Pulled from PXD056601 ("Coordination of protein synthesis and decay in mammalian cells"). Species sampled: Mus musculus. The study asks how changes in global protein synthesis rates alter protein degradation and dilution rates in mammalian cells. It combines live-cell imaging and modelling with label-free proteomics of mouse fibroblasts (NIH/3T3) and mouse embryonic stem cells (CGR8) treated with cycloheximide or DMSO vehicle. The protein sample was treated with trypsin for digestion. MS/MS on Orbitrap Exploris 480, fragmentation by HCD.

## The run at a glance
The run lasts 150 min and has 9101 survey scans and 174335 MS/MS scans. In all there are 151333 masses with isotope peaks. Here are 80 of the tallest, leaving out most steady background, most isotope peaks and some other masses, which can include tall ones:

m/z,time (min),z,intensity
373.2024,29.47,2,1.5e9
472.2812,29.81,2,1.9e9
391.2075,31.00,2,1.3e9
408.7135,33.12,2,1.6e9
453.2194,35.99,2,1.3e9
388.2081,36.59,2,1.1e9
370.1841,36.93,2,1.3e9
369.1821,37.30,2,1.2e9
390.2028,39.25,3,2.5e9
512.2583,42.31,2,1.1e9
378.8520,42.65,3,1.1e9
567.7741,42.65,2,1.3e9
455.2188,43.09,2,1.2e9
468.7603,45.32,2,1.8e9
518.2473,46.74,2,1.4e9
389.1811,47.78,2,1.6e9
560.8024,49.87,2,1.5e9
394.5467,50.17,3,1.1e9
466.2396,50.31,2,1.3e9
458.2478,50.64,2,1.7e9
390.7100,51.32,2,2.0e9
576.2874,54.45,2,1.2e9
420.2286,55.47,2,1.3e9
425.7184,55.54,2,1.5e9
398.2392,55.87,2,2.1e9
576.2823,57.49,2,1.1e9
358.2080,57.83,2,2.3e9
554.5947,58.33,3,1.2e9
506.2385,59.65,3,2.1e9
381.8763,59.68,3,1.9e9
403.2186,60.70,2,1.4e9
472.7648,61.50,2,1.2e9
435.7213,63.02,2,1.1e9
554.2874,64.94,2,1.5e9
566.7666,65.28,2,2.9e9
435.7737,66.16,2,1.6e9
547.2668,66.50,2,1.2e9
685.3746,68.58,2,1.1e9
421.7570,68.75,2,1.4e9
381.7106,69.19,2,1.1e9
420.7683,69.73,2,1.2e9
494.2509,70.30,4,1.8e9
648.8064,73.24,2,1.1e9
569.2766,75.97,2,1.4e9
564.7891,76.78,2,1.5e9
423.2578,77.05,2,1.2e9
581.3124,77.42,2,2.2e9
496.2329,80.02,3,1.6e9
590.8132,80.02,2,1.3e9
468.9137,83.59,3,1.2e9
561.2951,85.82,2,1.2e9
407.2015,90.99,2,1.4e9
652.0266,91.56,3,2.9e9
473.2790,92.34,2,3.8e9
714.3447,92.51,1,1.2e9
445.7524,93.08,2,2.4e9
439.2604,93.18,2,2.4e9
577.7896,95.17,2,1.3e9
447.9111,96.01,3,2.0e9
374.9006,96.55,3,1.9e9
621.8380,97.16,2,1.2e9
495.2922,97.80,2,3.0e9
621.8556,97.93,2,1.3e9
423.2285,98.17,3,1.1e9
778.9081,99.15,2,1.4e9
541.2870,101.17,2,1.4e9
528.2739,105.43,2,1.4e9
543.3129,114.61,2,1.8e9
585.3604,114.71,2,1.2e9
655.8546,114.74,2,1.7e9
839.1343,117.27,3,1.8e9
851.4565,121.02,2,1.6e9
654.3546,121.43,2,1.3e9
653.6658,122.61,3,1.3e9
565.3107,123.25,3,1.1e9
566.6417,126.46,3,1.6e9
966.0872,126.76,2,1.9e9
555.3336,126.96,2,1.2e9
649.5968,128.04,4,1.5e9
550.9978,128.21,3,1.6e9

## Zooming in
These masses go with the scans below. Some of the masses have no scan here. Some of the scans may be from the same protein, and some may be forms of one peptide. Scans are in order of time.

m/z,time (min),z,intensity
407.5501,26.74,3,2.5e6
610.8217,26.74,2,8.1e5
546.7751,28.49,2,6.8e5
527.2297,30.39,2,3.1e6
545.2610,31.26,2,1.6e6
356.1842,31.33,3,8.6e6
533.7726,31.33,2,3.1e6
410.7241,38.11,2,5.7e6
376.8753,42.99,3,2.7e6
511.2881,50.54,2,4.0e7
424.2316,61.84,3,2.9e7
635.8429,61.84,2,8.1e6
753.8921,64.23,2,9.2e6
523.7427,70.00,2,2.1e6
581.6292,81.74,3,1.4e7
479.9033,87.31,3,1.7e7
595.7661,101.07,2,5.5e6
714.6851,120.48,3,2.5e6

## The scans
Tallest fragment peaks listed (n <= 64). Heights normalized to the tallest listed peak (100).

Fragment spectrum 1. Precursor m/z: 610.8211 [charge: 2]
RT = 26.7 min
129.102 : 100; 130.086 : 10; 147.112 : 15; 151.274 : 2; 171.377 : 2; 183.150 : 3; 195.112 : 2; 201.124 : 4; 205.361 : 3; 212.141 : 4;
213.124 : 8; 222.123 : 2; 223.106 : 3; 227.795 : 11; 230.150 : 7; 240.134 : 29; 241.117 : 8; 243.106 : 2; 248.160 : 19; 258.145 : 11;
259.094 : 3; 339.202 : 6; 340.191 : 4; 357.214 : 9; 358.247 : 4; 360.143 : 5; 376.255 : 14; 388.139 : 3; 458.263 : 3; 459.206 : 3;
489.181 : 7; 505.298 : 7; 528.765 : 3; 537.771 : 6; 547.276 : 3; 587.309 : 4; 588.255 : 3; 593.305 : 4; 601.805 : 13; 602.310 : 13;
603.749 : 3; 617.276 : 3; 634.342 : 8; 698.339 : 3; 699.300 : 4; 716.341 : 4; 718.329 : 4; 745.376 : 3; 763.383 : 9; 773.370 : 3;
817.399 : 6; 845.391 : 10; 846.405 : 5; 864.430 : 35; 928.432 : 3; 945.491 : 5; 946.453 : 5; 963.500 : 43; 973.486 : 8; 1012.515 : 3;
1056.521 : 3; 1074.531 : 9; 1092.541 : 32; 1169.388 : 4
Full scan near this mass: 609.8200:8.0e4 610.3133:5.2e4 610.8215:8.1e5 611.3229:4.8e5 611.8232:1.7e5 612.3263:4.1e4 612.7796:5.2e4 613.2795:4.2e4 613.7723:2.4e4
Candidate peptides:
#1 KEVTEEEKTK | very high, 99%
Explained peaks: 129.102 = y1-H2O | 130.086 = y1-NH3 | 147.112 = y1 | 201.124 = VT internal | 230.150 = a2 | 240.134 = b2-H2O | 241.117 = b2-NH3 | 248.160 = y2 | 258.145 = b2 | 259.094 = EE internal | 339.202 = b3-H2O | 340.191 = b3-NH3 | 357.214 = b3 | 358.247 = y3-H2O | 360.143 = TEE internal | 376.255 = y3 | 458.263 = b4 | 459.206 = EVTE internal | 489.181 = TEEE internal | 505.298 = y4 | 528.765 = b9-H2O²⁺ | 537.771 = b9²⁺ | 587.309 = b5 | 602.310 = parent-NH3²⁺ | 634.342 = y5 | 698.339 = b6-H2O | 716.341 = b6 | 745.376 = y6-H2O | 763.383 = y6 | 817.399 = a7 | 845.391 = b7 | 864.430 = y7 | 945.491 = y8-H2O | 963.500 = y8 | 973.486 = b8 | 1056.521 = b9-H2O | 1074.531 = b9 | 1092.541 = y9

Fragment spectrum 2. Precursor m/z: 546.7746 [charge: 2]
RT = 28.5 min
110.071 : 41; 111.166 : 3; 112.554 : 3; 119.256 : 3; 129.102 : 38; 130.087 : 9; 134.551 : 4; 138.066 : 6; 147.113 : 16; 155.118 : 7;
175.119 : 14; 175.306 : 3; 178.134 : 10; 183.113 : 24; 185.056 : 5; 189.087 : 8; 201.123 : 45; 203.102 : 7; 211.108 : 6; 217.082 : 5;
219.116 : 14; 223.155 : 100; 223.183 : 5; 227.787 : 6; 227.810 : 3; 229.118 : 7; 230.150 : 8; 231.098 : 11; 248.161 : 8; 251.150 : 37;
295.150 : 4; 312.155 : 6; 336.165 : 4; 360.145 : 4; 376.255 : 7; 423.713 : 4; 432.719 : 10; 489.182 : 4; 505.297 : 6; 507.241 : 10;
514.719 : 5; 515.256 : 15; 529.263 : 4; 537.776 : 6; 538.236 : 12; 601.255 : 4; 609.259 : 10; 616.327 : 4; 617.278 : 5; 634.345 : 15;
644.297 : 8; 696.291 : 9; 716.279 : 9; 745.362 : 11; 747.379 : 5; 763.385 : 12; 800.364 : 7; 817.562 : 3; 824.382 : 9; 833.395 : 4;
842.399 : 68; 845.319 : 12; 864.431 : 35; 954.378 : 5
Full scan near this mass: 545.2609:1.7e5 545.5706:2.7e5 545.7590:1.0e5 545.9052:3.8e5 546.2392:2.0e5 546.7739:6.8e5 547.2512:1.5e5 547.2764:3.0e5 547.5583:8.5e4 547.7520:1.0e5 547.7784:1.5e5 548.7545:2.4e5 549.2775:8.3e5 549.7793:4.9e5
Against scan 1, this peptide measures about 128.09 Da lighter. The peaks in common include scan 1's y1, y2, y3, y4, y5, y6 and y7. Shifted by that mass: that scan's b3 to 229.118 (b2 here).
Candidate peptides:
#1 EVTEEEKTK | very high, 99%
Explained peaks: 129.102 = y1-H2O | 130.087 = y1-NH3 | 147.113 = y1 | 201.123 = a2 | 211.108 = b2-H2O | 229.118 = b2 | 230.150 = y2-H2O | 248.161 = y2 | 312.155 = b3-H2O | 376.255 = y3 | 423.713 = y7-H2O²⁺ | 432.719 = y7²⁺ | 489.182 = TEEE internal | 505.297 = y4 | 537.776 = parent-H2O²⁺ | 616.327 = y5-H2O | 634.345 = y5 | 745.362 = y6-H2O | 763.385 = y6 | 864.431 = y7

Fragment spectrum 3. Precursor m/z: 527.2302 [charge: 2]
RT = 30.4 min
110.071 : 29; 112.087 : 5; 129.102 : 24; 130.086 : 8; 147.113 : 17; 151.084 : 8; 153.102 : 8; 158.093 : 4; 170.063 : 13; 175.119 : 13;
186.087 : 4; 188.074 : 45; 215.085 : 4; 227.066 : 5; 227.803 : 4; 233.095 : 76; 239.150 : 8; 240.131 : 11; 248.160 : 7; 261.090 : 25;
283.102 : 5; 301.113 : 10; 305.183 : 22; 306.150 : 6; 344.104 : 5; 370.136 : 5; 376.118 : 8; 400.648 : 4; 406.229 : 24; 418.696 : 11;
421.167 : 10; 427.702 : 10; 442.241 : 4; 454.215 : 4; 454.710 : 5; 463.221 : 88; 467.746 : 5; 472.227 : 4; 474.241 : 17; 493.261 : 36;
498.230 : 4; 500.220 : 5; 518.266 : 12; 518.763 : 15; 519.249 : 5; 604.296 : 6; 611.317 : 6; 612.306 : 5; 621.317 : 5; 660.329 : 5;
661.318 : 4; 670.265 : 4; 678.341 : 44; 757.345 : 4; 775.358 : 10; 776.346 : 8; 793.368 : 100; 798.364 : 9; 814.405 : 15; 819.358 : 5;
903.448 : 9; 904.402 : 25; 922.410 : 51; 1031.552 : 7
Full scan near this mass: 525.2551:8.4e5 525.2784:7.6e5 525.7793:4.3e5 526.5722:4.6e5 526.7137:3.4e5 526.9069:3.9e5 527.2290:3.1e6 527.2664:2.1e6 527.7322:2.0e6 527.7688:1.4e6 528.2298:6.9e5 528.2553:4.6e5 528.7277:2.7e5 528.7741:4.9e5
Candidate peptides:
#1 MEN(+0.98)GQSTGTK | very high, 99%
Explained peaks: 129.102 = y1-H2O | 130.086 = y1-NH3 | 147.113 = y1 | 158.093 = GQ-CO internal | 186.087 = GQ internal | 233.095 = a2 | 248.160 = y2 | 261.090 = b2 | 301.113 = N(+0.98)GQ internal | 305.183 = y3 | 376.118 = b3 | 406.229 = y4 | 493.261 = y5 | 604.296 = y6-NH3 | 621.317 = y6 | 660.329 = y7-H2O | 661.318 = y7-NH3 | 678.341 = y7 | 775.358 = y8-H2O | 776.346 = y8-NH3 | 793.368 = y8 | 904.402 = y9-H2O | 922.410 = y9

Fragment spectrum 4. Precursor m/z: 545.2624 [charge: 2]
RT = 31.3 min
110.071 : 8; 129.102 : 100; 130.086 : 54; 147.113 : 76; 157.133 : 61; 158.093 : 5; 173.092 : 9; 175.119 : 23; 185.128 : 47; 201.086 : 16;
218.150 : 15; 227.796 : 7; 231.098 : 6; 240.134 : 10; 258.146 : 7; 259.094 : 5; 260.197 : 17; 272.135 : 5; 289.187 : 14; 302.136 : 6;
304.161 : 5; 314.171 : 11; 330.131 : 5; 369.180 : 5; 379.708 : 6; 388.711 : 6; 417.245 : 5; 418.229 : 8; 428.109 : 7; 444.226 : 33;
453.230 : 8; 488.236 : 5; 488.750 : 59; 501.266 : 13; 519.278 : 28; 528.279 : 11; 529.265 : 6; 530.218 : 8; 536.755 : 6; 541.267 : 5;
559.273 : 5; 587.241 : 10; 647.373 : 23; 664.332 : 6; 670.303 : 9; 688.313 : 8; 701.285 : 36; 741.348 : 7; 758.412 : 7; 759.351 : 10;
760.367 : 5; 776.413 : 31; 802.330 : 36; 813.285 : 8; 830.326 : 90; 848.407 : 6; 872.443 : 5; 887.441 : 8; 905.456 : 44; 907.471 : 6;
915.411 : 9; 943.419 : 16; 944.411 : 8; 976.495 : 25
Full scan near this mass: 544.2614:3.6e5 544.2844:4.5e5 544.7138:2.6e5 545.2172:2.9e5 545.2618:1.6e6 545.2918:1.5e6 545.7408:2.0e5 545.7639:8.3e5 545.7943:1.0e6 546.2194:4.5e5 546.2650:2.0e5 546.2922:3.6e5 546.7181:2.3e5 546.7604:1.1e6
Candidate peptides:
#1 RDEEGNEIK | very high, 99%
Explained peaks: 129.102 = y1-H2O | 130.086 = y1-NH3 | 147.113 = y1 | 260.197 = y2 | 272.135 = b2 | 530.218 = b4 | 587.241 = b5 | 701.285 = b6 | 802.330 = a7 | 830.326 = b7 | 915.411 = y8-H2O | 943.419 = b8
Likely also present: LAEEKTEAAK/2 at m/z 545.29, with 185.128 = b2 | 218.150 = y2 | 289.187 = y3 | 314.171 = b3 | 418.229 = y4 | 519.278 = y5 | 647.373 = y6 | 776.413 = y7 | 905.456 = y8 | 976.495 = y9

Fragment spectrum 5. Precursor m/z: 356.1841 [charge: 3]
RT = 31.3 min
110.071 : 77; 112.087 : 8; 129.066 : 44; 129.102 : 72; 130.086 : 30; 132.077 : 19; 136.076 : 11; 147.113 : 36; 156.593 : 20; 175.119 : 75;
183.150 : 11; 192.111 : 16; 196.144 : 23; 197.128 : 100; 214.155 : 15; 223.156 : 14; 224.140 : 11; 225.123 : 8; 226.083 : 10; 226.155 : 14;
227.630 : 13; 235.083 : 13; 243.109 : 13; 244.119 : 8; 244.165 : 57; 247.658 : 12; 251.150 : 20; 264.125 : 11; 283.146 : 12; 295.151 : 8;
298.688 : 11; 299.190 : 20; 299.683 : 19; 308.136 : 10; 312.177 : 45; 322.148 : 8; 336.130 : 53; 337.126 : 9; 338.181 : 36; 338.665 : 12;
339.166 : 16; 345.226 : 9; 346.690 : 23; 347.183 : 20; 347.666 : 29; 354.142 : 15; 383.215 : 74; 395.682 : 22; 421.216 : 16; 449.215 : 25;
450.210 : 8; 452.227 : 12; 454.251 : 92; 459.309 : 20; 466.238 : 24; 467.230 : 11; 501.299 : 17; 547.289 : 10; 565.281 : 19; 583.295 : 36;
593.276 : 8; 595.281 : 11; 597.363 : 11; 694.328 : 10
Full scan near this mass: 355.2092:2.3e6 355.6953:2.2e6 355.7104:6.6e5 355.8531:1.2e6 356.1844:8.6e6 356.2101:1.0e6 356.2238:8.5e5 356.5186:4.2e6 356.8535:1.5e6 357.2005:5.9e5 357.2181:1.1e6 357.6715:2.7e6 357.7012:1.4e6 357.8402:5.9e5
Candidate peptides:
#1 QINQEAAHR | very high, 99%
Explained peaks: 110.071 = immonium H | 112.087 = immonium R-NH3 | 156.593 = y2²⁺ | 175.119 = y1 | 192.111 = y3²⁺ | 214.155 = a2 | 224.140 = b2-H2O | 225.123 = b2-NH3 | 227.630 = y4²⁺ | 243.109 = NQ internal | 283.146 = y5-H2O²⁺ | 295.151 = y2-NH3 | 312.177 = y2 | 338.181 = b3-H2O | 339.166 = b3-NH3 | 347.666 = y6-NH3²⁺ | 383.215 = y3 | 454.251 = y4 | 466.238 = b4-H2O | 467.230 = b4-NH3 | 565.281 = y5-H2O | 583.295 = y5 | 595.281 = b5-H2O | 694.328 = y6-NH3

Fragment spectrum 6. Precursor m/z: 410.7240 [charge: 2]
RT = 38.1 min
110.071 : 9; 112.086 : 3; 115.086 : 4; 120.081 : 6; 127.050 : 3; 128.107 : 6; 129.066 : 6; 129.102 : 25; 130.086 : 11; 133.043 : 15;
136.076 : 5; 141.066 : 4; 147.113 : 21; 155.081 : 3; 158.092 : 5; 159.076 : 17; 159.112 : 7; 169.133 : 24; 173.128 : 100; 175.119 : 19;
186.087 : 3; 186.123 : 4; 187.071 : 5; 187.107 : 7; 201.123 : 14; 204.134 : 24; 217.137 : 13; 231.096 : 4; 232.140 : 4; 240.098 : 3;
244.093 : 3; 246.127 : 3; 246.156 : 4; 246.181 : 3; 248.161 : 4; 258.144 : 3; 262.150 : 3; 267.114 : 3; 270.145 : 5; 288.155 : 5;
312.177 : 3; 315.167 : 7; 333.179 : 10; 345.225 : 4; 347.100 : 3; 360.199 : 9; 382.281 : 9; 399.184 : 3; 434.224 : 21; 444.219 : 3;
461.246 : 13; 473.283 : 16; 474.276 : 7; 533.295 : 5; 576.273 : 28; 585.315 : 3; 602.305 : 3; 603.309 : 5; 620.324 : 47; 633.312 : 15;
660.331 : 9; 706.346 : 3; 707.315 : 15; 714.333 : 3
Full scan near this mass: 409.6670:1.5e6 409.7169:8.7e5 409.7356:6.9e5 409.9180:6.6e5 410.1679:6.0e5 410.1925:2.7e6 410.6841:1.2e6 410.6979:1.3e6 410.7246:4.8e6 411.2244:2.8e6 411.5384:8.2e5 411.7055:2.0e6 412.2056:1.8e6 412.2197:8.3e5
Candidate peptides:
#1 TVSVTEGK | very high, 99%
Explained peaks: 129.102 = y1-H2O | 130.086 = y1-NH3 | 147.113 = y1 | 159.076 = EG-CO internal | 173.128 = a2 | 186.123 = y2-H2O | 187.071 = EG internal | 187.107 = y2-NH3 | 201.123 = b2 | 204.134 = y2 | 231.096 = TE internal | 258.144 = y5-H2O²⁺ | 270.145 = b3-H2O | 288.155 = b3 | 315.167 = y3-H2O | 333.179 = y3 | 360.199 = y7²⁺ | 434.224 = y4 | 533.295 = y5 | 620.324 = y6
Likely also present: C(+57.02)GEELGR/2 at m/z 410.68, with 175.119 = y1 | 232.140 = y2 | 345.225 = y3 | 347.100 = b3 | 603.309 = y5 | 660.331 = y6

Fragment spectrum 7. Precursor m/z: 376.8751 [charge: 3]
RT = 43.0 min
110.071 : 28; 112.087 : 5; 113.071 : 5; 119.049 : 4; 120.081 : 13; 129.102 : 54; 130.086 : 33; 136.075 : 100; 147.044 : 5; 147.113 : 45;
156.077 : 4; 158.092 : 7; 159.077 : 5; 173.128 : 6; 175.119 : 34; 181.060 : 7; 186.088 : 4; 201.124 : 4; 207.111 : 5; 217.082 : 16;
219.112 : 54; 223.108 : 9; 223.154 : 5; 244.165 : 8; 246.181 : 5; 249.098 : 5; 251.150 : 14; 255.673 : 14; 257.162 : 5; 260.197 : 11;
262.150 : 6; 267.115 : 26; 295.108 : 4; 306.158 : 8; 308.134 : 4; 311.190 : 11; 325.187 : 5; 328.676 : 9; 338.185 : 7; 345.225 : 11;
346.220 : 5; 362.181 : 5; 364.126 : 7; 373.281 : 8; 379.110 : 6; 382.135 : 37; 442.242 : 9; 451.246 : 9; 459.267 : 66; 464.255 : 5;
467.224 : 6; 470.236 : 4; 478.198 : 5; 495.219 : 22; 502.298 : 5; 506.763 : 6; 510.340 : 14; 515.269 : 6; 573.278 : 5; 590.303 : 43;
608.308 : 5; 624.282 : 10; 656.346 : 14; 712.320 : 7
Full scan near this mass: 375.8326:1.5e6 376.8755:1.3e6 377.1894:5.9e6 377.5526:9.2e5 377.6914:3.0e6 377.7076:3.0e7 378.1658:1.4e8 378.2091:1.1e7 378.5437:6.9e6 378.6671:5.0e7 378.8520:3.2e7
Candidate peptides: unknown

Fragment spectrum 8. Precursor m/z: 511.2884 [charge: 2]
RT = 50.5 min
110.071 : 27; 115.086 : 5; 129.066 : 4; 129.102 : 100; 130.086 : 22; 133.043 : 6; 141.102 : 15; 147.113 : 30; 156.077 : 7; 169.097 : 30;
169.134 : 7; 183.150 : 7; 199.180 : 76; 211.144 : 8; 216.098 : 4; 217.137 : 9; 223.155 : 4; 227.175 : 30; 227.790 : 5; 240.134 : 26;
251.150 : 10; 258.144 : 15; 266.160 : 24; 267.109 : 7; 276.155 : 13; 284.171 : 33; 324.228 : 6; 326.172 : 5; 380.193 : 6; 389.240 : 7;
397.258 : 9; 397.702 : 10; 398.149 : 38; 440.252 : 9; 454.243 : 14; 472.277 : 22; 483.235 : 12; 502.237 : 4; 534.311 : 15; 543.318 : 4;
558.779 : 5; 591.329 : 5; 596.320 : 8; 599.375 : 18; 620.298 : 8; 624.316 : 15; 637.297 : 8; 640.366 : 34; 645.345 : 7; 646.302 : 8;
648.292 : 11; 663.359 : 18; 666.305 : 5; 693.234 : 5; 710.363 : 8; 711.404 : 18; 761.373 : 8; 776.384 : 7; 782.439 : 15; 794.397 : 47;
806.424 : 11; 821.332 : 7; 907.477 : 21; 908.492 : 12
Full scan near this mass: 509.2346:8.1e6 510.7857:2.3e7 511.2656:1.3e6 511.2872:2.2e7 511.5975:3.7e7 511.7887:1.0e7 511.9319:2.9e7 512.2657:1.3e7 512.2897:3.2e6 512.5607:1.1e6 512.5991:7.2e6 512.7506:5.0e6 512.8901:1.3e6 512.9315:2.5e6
Candidate peptides:
#1 AAPAAPAPVEK | very high, 99%
Explained peaks: 115.086 = a2 | 129.102 = y1-H2O | 130.086 = y1-NH3 | 147.113 = y1 | 240.134 = b3 | 258.144 = y2-H2O | 276.155 = y2 | 326.172 = PVE internal | 440.252 = y9²⁺ | 472.277 = y4 | 543.318 = y5 | 640.366 = y6 | 711.404 = y7 | 782.439 = y8
Likely also present: ILMEHIHK/2 at m/z 510.79, with 227.175 = b2 | 284.171 = y2 | 397.258 = y3 | 534.311 = y4 | 624.316 = b5 | 663.359 = y5 | 794.397 = y6 | 907.477 = y7

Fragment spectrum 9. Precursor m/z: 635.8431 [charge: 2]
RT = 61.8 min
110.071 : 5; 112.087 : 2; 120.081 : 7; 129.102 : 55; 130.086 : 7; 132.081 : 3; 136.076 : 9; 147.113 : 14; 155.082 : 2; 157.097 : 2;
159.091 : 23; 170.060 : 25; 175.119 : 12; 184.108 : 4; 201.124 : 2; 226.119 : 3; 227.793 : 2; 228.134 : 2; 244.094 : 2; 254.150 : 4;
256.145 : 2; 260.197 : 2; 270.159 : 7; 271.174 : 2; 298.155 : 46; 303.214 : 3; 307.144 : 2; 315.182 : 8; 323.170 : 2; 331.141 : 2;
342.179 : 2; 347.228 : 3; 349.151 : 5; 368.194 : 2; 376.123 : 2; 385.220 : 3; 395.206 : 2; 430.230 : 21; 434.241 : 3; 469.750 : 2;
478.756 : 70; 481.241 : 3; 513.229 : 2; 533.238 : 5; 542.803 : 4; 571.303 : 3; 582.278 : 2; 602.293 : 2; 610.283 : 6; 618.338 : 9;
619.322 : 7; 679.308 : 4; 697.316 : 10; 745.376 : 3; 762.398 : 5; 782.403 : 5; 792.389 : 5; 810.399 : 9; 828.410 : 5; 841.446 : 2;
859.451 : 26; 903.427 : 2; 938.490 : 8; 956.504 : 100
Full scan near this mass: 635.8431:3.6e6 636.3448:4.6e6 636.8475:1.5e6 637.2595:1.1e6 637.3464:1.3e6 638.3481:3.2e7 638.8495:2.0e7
Candidate peptides:
#1 WKPPQGTESIK | very high, 99%
Explained peaks: 129.102 = y1-H2O | 130.086 = y1-NH3 | 147.113 = y1 | 159.091 = immonium W | 201.124 = SI internal | 226.119 = PQ internal | 260.197 = y2 | 298.155 = b2-NH3 | 315.182 = b2 | 323.170 = PPQ internal | 347.228 = y3 | 395.206 = b3-NH3 | 430.230 = y8²⁺ | 469.750 = y9-H2O²⁺ | 478.756 = y9²⁺ | 481.241 = PPQGT internal | 513.229 = PQGTE internal | 542.803 = y10²⁺ | 610.283 = PPQGTE internal | 745.376 = y7-NH3 | 762.398 = y7 | 841.446 = y8-H2O | 859.451 = y8 | 938.490 = y9-H2O | 956.504 = y9

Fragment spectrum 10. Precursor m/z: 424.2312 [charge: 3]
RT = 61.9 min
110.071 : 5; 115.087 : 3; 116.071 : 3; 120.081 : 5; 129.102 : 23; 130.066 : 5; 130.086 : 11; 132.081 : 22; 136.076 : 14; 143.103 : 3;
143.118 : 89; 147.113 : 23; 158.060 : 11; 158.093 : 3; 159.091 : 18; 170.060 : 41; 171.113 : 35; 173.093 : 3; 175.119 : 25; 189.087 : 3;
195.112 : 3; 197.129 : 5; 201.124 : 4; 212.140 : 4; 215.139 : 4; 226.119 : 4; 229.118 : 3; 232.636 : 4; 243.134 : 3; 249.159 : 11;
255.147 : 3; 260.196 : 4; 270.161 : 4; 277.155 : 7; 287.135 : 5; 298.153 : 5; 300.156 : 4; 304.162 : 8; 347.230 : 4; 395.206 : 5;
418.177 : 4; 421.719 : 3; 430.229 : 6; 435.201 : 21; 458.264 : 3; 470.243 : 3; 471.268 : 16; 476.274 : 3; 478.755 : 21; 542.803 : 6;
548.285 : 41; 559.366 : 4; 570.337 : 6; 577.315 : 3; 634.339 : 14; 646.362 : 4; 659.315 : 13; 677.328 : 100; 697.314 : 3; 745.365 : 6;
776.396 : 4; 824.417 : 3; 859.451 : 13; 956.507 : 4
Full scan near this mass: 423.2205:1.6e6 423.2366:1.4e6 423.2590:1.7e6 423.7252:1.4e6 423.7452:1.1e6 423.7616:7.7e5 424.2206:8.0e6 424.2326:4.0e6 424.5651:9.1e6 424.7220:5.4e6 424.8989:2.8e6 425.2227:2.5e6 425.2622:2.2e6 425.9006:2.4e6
Same neutral mass as scan 9, in a different charge state and at about the same time. The peaks in common include that scan's y1, y2, y3, y8, y8²⁺, y9, y9²⁺ and y10²⁺.
Candidate peptides:
#1 WKPPQGTESIK | very high, 99%
Explained peaks: 129.102 = y1-H2O | 130.086 = y1-NH3 | 147.113 = y1 | 158.093 = b2²⁺ | 159.091 = immonium W | 255.147 = b4²⁺ | 260.196 = y2 | 287.135 = QGT internal | 298.153 = b2-NH3 | 347.230 = y3 | 395.206 = b3-NH3 | 421.719 = y8-NH3²⁺ | 430.229 = y8²⁺ | 458.264 = y4-H2O | 470.243 = y9-NH3²⁺ | 476.274 = y4 | 478.755 = y9²⁺ | 542.803 = y10²⁺ | 577.315 = y5 | 634.339 = y6 | 745.365 = y7-NH3 | 859.451 = y8 | 956.507 = y9
Likely also present: AVELMER/2 at m/z 424.22, with 171.113 = b2 | 175.119 = y1 | 300.156 = b3 | 304.162 = y2 | 435.201 = y3 | 548.285 = y4 | 677.328 = y5 | 776.396 = y6

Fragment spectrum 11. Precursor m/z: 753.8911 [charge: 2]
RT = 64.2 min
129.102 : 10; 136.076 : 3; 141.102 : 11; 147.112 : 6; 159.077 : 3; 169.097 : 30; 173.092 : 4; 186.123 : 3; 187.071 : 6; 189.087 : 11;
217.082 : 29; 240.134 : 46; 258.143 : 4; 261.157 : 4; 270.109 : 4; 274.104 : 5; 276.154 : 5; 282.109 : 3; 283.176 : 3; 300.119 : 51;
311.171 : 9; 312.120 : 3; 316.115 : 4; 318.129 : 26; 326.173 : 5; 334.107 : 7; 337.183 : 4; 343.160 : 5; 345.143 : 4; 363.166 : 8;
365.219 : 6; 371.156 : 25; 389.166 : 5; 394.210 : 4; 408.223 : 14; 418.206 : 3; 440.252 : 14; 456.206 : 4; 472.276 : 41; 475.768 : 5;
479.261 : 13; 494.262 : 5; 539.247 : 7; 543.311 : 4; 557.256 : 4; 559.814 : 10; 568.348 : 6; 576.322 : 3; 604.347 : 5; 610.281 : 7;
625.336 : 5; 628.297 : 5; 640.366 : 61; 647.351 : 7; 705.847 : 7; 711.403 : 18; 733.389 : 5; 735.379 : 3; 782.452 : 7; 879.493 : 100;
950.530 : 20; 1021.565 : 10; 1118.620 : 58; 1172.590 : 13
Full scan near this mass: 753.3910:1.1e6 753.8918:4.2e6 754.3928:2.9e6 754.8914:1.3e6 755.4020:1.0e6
Relative to scan 8, the neutral mass is about 485.21 Da heavier. Recurring here: scan 8's y1, y2, y4, y5, y6, y7 and y9²⁺.
Candidate peptides:
#1 SETAPAAPAAPAPVEK | very high, 99%
Explained peaks: 129.102 = y1-H2O | 141.102 = AP-CO internal | 147.112 = y1 | 169.097 = AP internal | 173.092 = TA internal | 189.087 = a2 | 217.082 = b2 | 240.134 = APA internal | 258.143 = y2-H2O | 276.154 = y2 | 300.119 = b3-H2O | 311.171 = APAA internal | 318.129 = b3 | 326.173 = PVE internal | 365.219 = PAPV internal | 371.156 = b4-H2O | 389.166 = b4 | 408.223 = PAAPA internal | 440.252 = y9²⁺ | 472.276 = y4 | 475.768 = y10²⁺ | 479.261 = PAAPAA internal | 494.262 = PAPVE internal | 539.247 = b6-H2O | 543.311 = y5 | 557.256 = b6 | 559.814 = y12²⁺ | 610.281 = b7-H2O | 628.297 = b7 | 640.366 = y6 | 711.403 = y7 | 879.493 = y9 | 950.530 = y10 | 1021.565 = y11 | 1118.620 = y12

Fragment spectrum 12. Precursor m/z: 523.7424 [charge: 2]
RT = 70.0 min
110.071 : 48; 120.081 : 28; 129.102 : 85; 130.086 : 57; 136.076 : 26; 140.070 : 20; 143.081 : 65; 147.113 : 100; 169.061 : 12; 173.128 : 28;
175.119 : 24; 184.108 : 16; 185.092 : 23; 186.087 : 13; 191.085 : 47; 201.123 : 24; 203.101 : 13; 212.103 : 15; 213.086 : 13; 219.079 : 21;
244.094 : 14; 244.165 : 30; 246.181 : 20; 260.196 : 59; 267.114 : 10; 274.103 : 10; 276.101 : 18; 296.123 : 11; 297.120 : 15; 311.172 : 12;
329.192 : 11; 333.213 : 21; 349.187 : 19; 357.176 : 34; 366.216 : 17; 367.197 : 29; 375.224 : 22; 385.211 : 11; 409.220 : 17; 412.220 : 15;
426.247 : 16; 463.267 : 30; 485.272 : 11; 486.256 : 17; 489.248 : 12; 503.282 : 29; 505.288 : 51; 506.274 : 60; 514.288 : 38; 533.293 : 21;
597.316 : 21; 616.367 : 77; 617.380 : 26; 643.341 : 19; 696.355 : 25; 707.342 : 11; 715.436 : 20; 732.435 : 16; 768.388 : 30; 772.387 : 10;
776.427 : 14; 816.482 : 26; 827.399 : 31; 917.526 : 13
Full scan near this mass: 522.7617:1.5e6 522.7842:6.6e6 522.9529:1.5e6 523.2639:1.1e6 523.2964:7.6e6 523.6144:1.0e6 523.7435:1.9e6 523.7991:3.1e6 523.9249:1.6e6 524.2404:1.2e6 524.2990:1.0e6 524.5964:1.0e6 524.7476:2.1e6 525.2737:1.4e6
Candidate peptides:
#1 (+42.01)-MTEADVNPK | moderate, 75%
#2 SMMYSGELK via the M+1 peak | very low, 10%
Explained peaks for the leading candidate: 129.102 = y1-H2O | 130.086 = y1-NH3 | 147.113 = y1 | 244.165 = y2 | 643.341 = y6 | 772.387 = y7

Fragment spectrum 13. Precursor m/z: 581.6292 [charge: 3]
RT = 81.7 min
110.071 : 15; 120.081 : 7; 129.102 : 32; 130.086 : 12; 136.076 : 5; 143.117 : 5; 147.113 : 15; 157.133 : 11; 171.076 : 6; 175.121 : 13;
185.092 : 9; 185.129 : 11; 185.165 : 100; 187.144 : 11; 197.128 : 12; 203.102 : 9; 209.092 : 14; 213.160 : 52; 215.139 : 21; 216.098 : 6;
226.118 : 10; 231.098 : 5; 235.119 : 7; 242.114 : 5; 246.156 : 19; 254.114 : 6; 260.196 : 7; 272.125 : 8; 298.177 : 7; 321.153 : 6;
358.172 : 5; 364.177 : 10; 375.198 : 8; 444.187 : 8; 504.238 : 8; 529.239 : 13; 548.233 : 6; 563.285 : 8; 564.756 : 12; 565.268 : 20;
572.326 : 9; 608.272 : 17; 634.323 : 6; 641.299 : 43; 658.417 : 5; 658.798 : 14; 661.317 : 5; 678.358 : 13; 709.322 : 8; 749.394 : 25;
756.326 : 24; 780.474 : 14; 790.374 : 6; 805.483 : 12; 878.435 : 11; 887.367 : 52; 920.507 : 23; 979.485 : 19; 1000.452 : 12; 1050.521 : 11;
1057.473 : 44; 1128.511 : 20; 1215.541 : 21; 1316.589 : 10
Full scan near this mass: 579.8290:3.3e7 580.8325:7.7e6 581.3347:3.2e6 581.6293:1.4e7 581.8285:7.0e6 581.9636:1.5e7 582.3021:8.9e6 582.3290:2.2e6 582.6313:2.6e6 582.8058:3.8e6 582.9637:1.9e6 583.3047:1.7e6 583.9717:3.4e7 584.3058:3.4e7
Candidate peptides: unidentified
Seems to contain ions of: IATEAIENFR/2 at m/z 582.31, with 185.129 = b2 | 678.358 = y5 | 749.394 = y6 | 878.435 = y7 | 979.485 = y8 | 1050.521 = y9

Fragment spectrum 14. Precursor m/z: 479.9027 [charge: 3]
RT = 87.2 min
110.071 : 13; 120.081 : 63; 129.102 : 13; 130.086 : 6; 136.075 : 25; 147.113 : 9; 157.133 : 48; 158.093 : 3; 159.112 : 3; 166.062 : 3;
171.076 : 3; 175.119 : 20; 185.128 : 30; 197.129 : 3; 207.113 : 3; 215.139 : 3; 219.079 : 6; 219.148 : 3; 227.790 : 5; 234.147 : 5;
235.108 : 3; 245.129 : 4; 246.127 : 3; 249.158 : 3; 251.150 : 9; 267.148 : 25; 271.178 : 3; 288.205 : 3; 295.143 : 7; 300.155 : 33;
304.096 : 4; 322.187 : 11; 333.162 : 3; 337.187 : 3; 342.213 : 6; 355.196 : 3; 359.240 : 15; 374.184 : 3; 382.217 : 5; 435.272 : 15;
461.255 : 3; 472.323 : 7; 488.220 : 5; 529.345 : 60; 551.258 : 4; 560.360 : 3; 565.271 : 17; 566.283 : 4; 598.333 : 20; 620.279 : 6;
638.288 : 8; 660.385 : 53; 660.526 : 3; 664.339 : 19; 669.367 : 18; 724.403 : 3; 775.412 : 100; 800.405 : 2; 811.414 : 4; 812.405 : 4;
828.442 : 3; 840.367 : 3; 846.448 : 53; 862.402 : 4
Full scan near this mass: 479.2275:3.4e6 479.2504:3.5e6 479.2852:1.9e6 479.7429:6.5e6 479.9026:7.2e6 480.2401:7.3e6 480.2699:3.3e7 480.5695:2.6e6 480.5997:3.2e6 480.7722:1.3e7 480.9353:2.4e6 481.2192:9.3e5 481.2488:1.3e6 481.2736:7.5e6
Candidate peptides:
#1 IHNGESMAYLFR | very high, 99%
Explained peaks: 110.071 = immonium H | 120.081 = immonium F | 136.075 = immonium Y | 158.093 = y1-NH3 | 175.119 = y1 | 251.150 = b2 | 322.187 = y2 | 435.272 = y3 | 551.258 = b5 | 598.333 = y4 | 620.279 = b6-H2O | 638.288 = b6 | 669.367 = y5 | 800.405 = y6 | 840.367 = b8
Likely also present: LADMGIAIR/2 at m/z 480.27, with 185.128 = b2 | 288.205 = y2 | 300.155 = b3 | 359.240 = y3 | 472.323 = y4 | 488.220 = b5 | 529.345 = y5 | 660.385 = y6 | 775.412 = y7 | 846.448 = y8

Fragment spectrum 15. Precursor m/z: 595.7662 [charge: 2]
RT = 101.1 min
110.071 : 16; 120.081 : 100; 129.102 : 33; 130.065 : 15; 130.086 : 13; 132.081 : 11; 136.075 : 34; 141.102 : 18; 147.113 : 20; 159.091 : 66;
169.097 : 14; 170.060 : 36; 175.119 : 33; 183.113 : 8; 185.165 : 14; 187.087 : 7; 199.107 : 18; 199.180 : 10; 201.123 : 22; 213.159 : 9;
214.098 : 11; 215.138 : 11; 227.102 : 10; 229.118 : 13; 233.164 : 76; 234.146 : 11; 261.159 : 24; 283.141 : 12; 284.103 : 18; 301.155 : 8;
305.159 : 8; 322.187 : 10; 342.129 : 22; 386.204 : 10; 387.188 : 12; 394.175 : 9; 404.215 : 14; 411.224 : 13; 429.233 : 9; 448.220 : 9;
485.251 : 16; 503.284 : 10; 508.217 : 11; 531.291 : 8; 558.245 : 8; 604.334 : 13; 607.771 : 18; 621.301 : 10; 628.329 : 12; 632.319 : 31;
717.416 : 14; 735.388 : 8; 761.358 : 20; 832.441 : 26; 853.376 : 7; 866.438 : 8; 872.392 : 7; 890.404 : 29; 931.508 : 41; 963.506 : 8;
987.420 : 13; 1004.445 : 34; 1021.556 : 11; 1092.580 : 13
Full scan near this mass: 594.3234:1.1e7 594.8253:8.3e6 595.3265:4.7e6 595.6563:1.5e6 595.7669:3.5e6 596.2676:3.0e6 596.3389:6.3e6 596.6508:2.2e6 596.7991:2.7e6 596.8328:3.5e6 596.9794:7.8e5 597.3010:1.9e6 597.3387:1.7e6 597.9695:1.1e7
Candidate peptides:
#1 WNEEFYFR | very high, 99%
Explained peaks: 120.081 = immonium F | 136.075 = immonium Y | 159.091 = immonium W | 175.119 = y1 | 284.103 = b2-NH3 | 305.159 = y2-NH3 | 322.187 = y2 | 485.251 = y3 | 632.319 = y4 | 761.358 = y5 | 872.392 = y6-H2O | 890.404 = y6 | 987.420 = y7-NH3 | 1004.445 = y7
Likely also present: FIVDLTVQEK/2 at m/z 596.34, with 147.113 = y1 | 261.159 = b2 | 404.215 = y3 | 503.284 = y4 | 604.334 = y5 | 717.416 = y6 | 832.441 = y7 | 931.508 = y8

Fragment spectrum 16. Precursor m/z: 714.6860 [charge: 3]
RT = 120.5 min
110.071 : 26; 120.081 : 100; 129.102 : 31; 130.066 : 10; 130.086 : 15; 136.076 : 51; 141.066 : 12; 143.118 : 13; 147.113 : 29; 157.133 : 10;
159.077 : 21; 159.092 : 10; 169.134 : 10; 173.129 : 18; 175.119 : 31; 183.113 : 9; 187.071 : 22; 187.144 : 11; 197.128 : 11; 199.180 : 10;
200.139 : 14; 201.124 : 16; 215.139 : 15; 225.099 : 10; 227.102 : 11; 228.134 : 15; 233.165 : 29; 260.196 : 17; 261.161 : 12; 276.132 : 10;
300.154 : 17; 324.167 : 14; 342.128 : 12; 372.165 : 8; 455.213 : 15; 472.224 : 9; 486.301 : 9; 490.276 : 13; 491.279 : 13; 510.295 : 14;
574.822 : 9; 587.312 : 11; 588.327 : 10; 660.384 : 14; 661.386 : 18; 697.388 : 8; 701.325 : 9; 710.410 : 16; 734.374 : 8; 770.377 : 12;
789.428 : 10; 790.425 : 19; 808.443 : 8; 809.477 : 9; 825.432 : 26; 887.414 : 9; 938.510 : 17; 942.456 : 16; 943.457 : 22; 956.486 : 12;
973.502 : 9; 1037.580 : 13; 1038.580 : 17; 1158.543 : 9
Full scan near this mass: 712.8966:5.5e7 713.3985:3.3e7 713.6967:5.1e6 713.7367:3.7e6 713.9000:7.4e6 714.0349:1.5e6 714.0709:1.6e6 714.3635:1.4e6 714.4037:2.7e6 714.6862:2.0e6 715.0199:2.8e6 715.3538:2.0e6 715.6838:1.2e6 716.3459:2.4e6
Candidate peptides:
#1 GELVSHFLTSDMDSLSYLK | very high, 99%
Explained peaks: 110.071 = immonium H | 120.081 = immonium F | 129.102 = y1-H2O | 130.086 = y1-NH3 | 136.076 = immonium Y | 147.113 = y1 | 159.077 = a2 | 187.071 = b2 | 260.196 = y2 | 300.154 = b3 | 324.167 = VSH internal | 372.165 = SHF internal | 510.295 = y4 | 710.410 = y6 | 770.377 = b7 | 825.432 = y7 | 956.486 = y8 | 1158.543 = y10

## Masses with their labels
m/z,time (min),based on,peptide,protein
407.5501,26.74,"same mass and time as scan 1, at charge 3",KEVTEEEKTK,Hdac1
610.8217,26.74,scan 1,KEVTEEEKTK,Hdac1
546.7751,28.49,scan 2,EVTEEEKTK,Hdac1
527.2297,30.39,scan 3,MEN(+0.98)GQSTGTK,Puf60
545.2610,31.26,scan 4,RDEEGNEIK,Leo1
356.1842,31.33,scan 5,QINQEAAHR,Nedd4l
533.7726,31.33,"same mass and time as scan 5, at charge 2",QINQEAAHR,Nedd4l
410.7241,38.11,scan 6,TVSVTEGK,Ptgfrn
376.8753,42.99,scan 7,unassigned,-
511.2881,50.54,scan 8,AAPAAPAPVEK,H1-3
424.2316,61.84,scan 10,WKPPQGTESIK,Puf60
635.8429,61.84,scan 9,WKPPQGTESIK,Puf60
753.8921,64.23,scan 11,SETAPAAPAAPAPVEK,H1-3
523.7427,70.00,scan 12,(+42.01)-MTEADVNPK (uncertain),"Snu13, if the peptide is right"
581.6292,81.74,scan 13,unassigned,-
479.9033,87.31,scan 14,IHNGESMAYLFR,Prpsap1
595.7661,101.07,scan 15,WNEEFYFR,Nedd4l
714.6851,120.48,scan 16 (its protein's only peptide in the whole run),GELVSHFLTSDMDSLSYLK,Tango2 (rests on one peptide)

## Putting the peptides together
- Scans 1 and 2: 2 peptides of Histone deacetylase 1 (Hdac1, O09106). These scans cover residues 457-466 of its 482 residues.
- Scans 3, 9 and 10: 2 peptides of Poly(U)-binding-splicing factor PUF60 (Puf60, Q3UEB3). These scans cover residues 38-58 of its 564 residues.
- Scans 5 and 15: 2 peptides of E3 ubiquitin-protein ligase NEDD4-like (Nedd4l, Q8CFI0). These scans cover residues 102-109 and 267-275 of its 1004 residues.
- Scans 8 and 11: 2 peptides of Histone H1.3 (H1-3, P43277). These scans cover residues 2-17 of its 221 residues.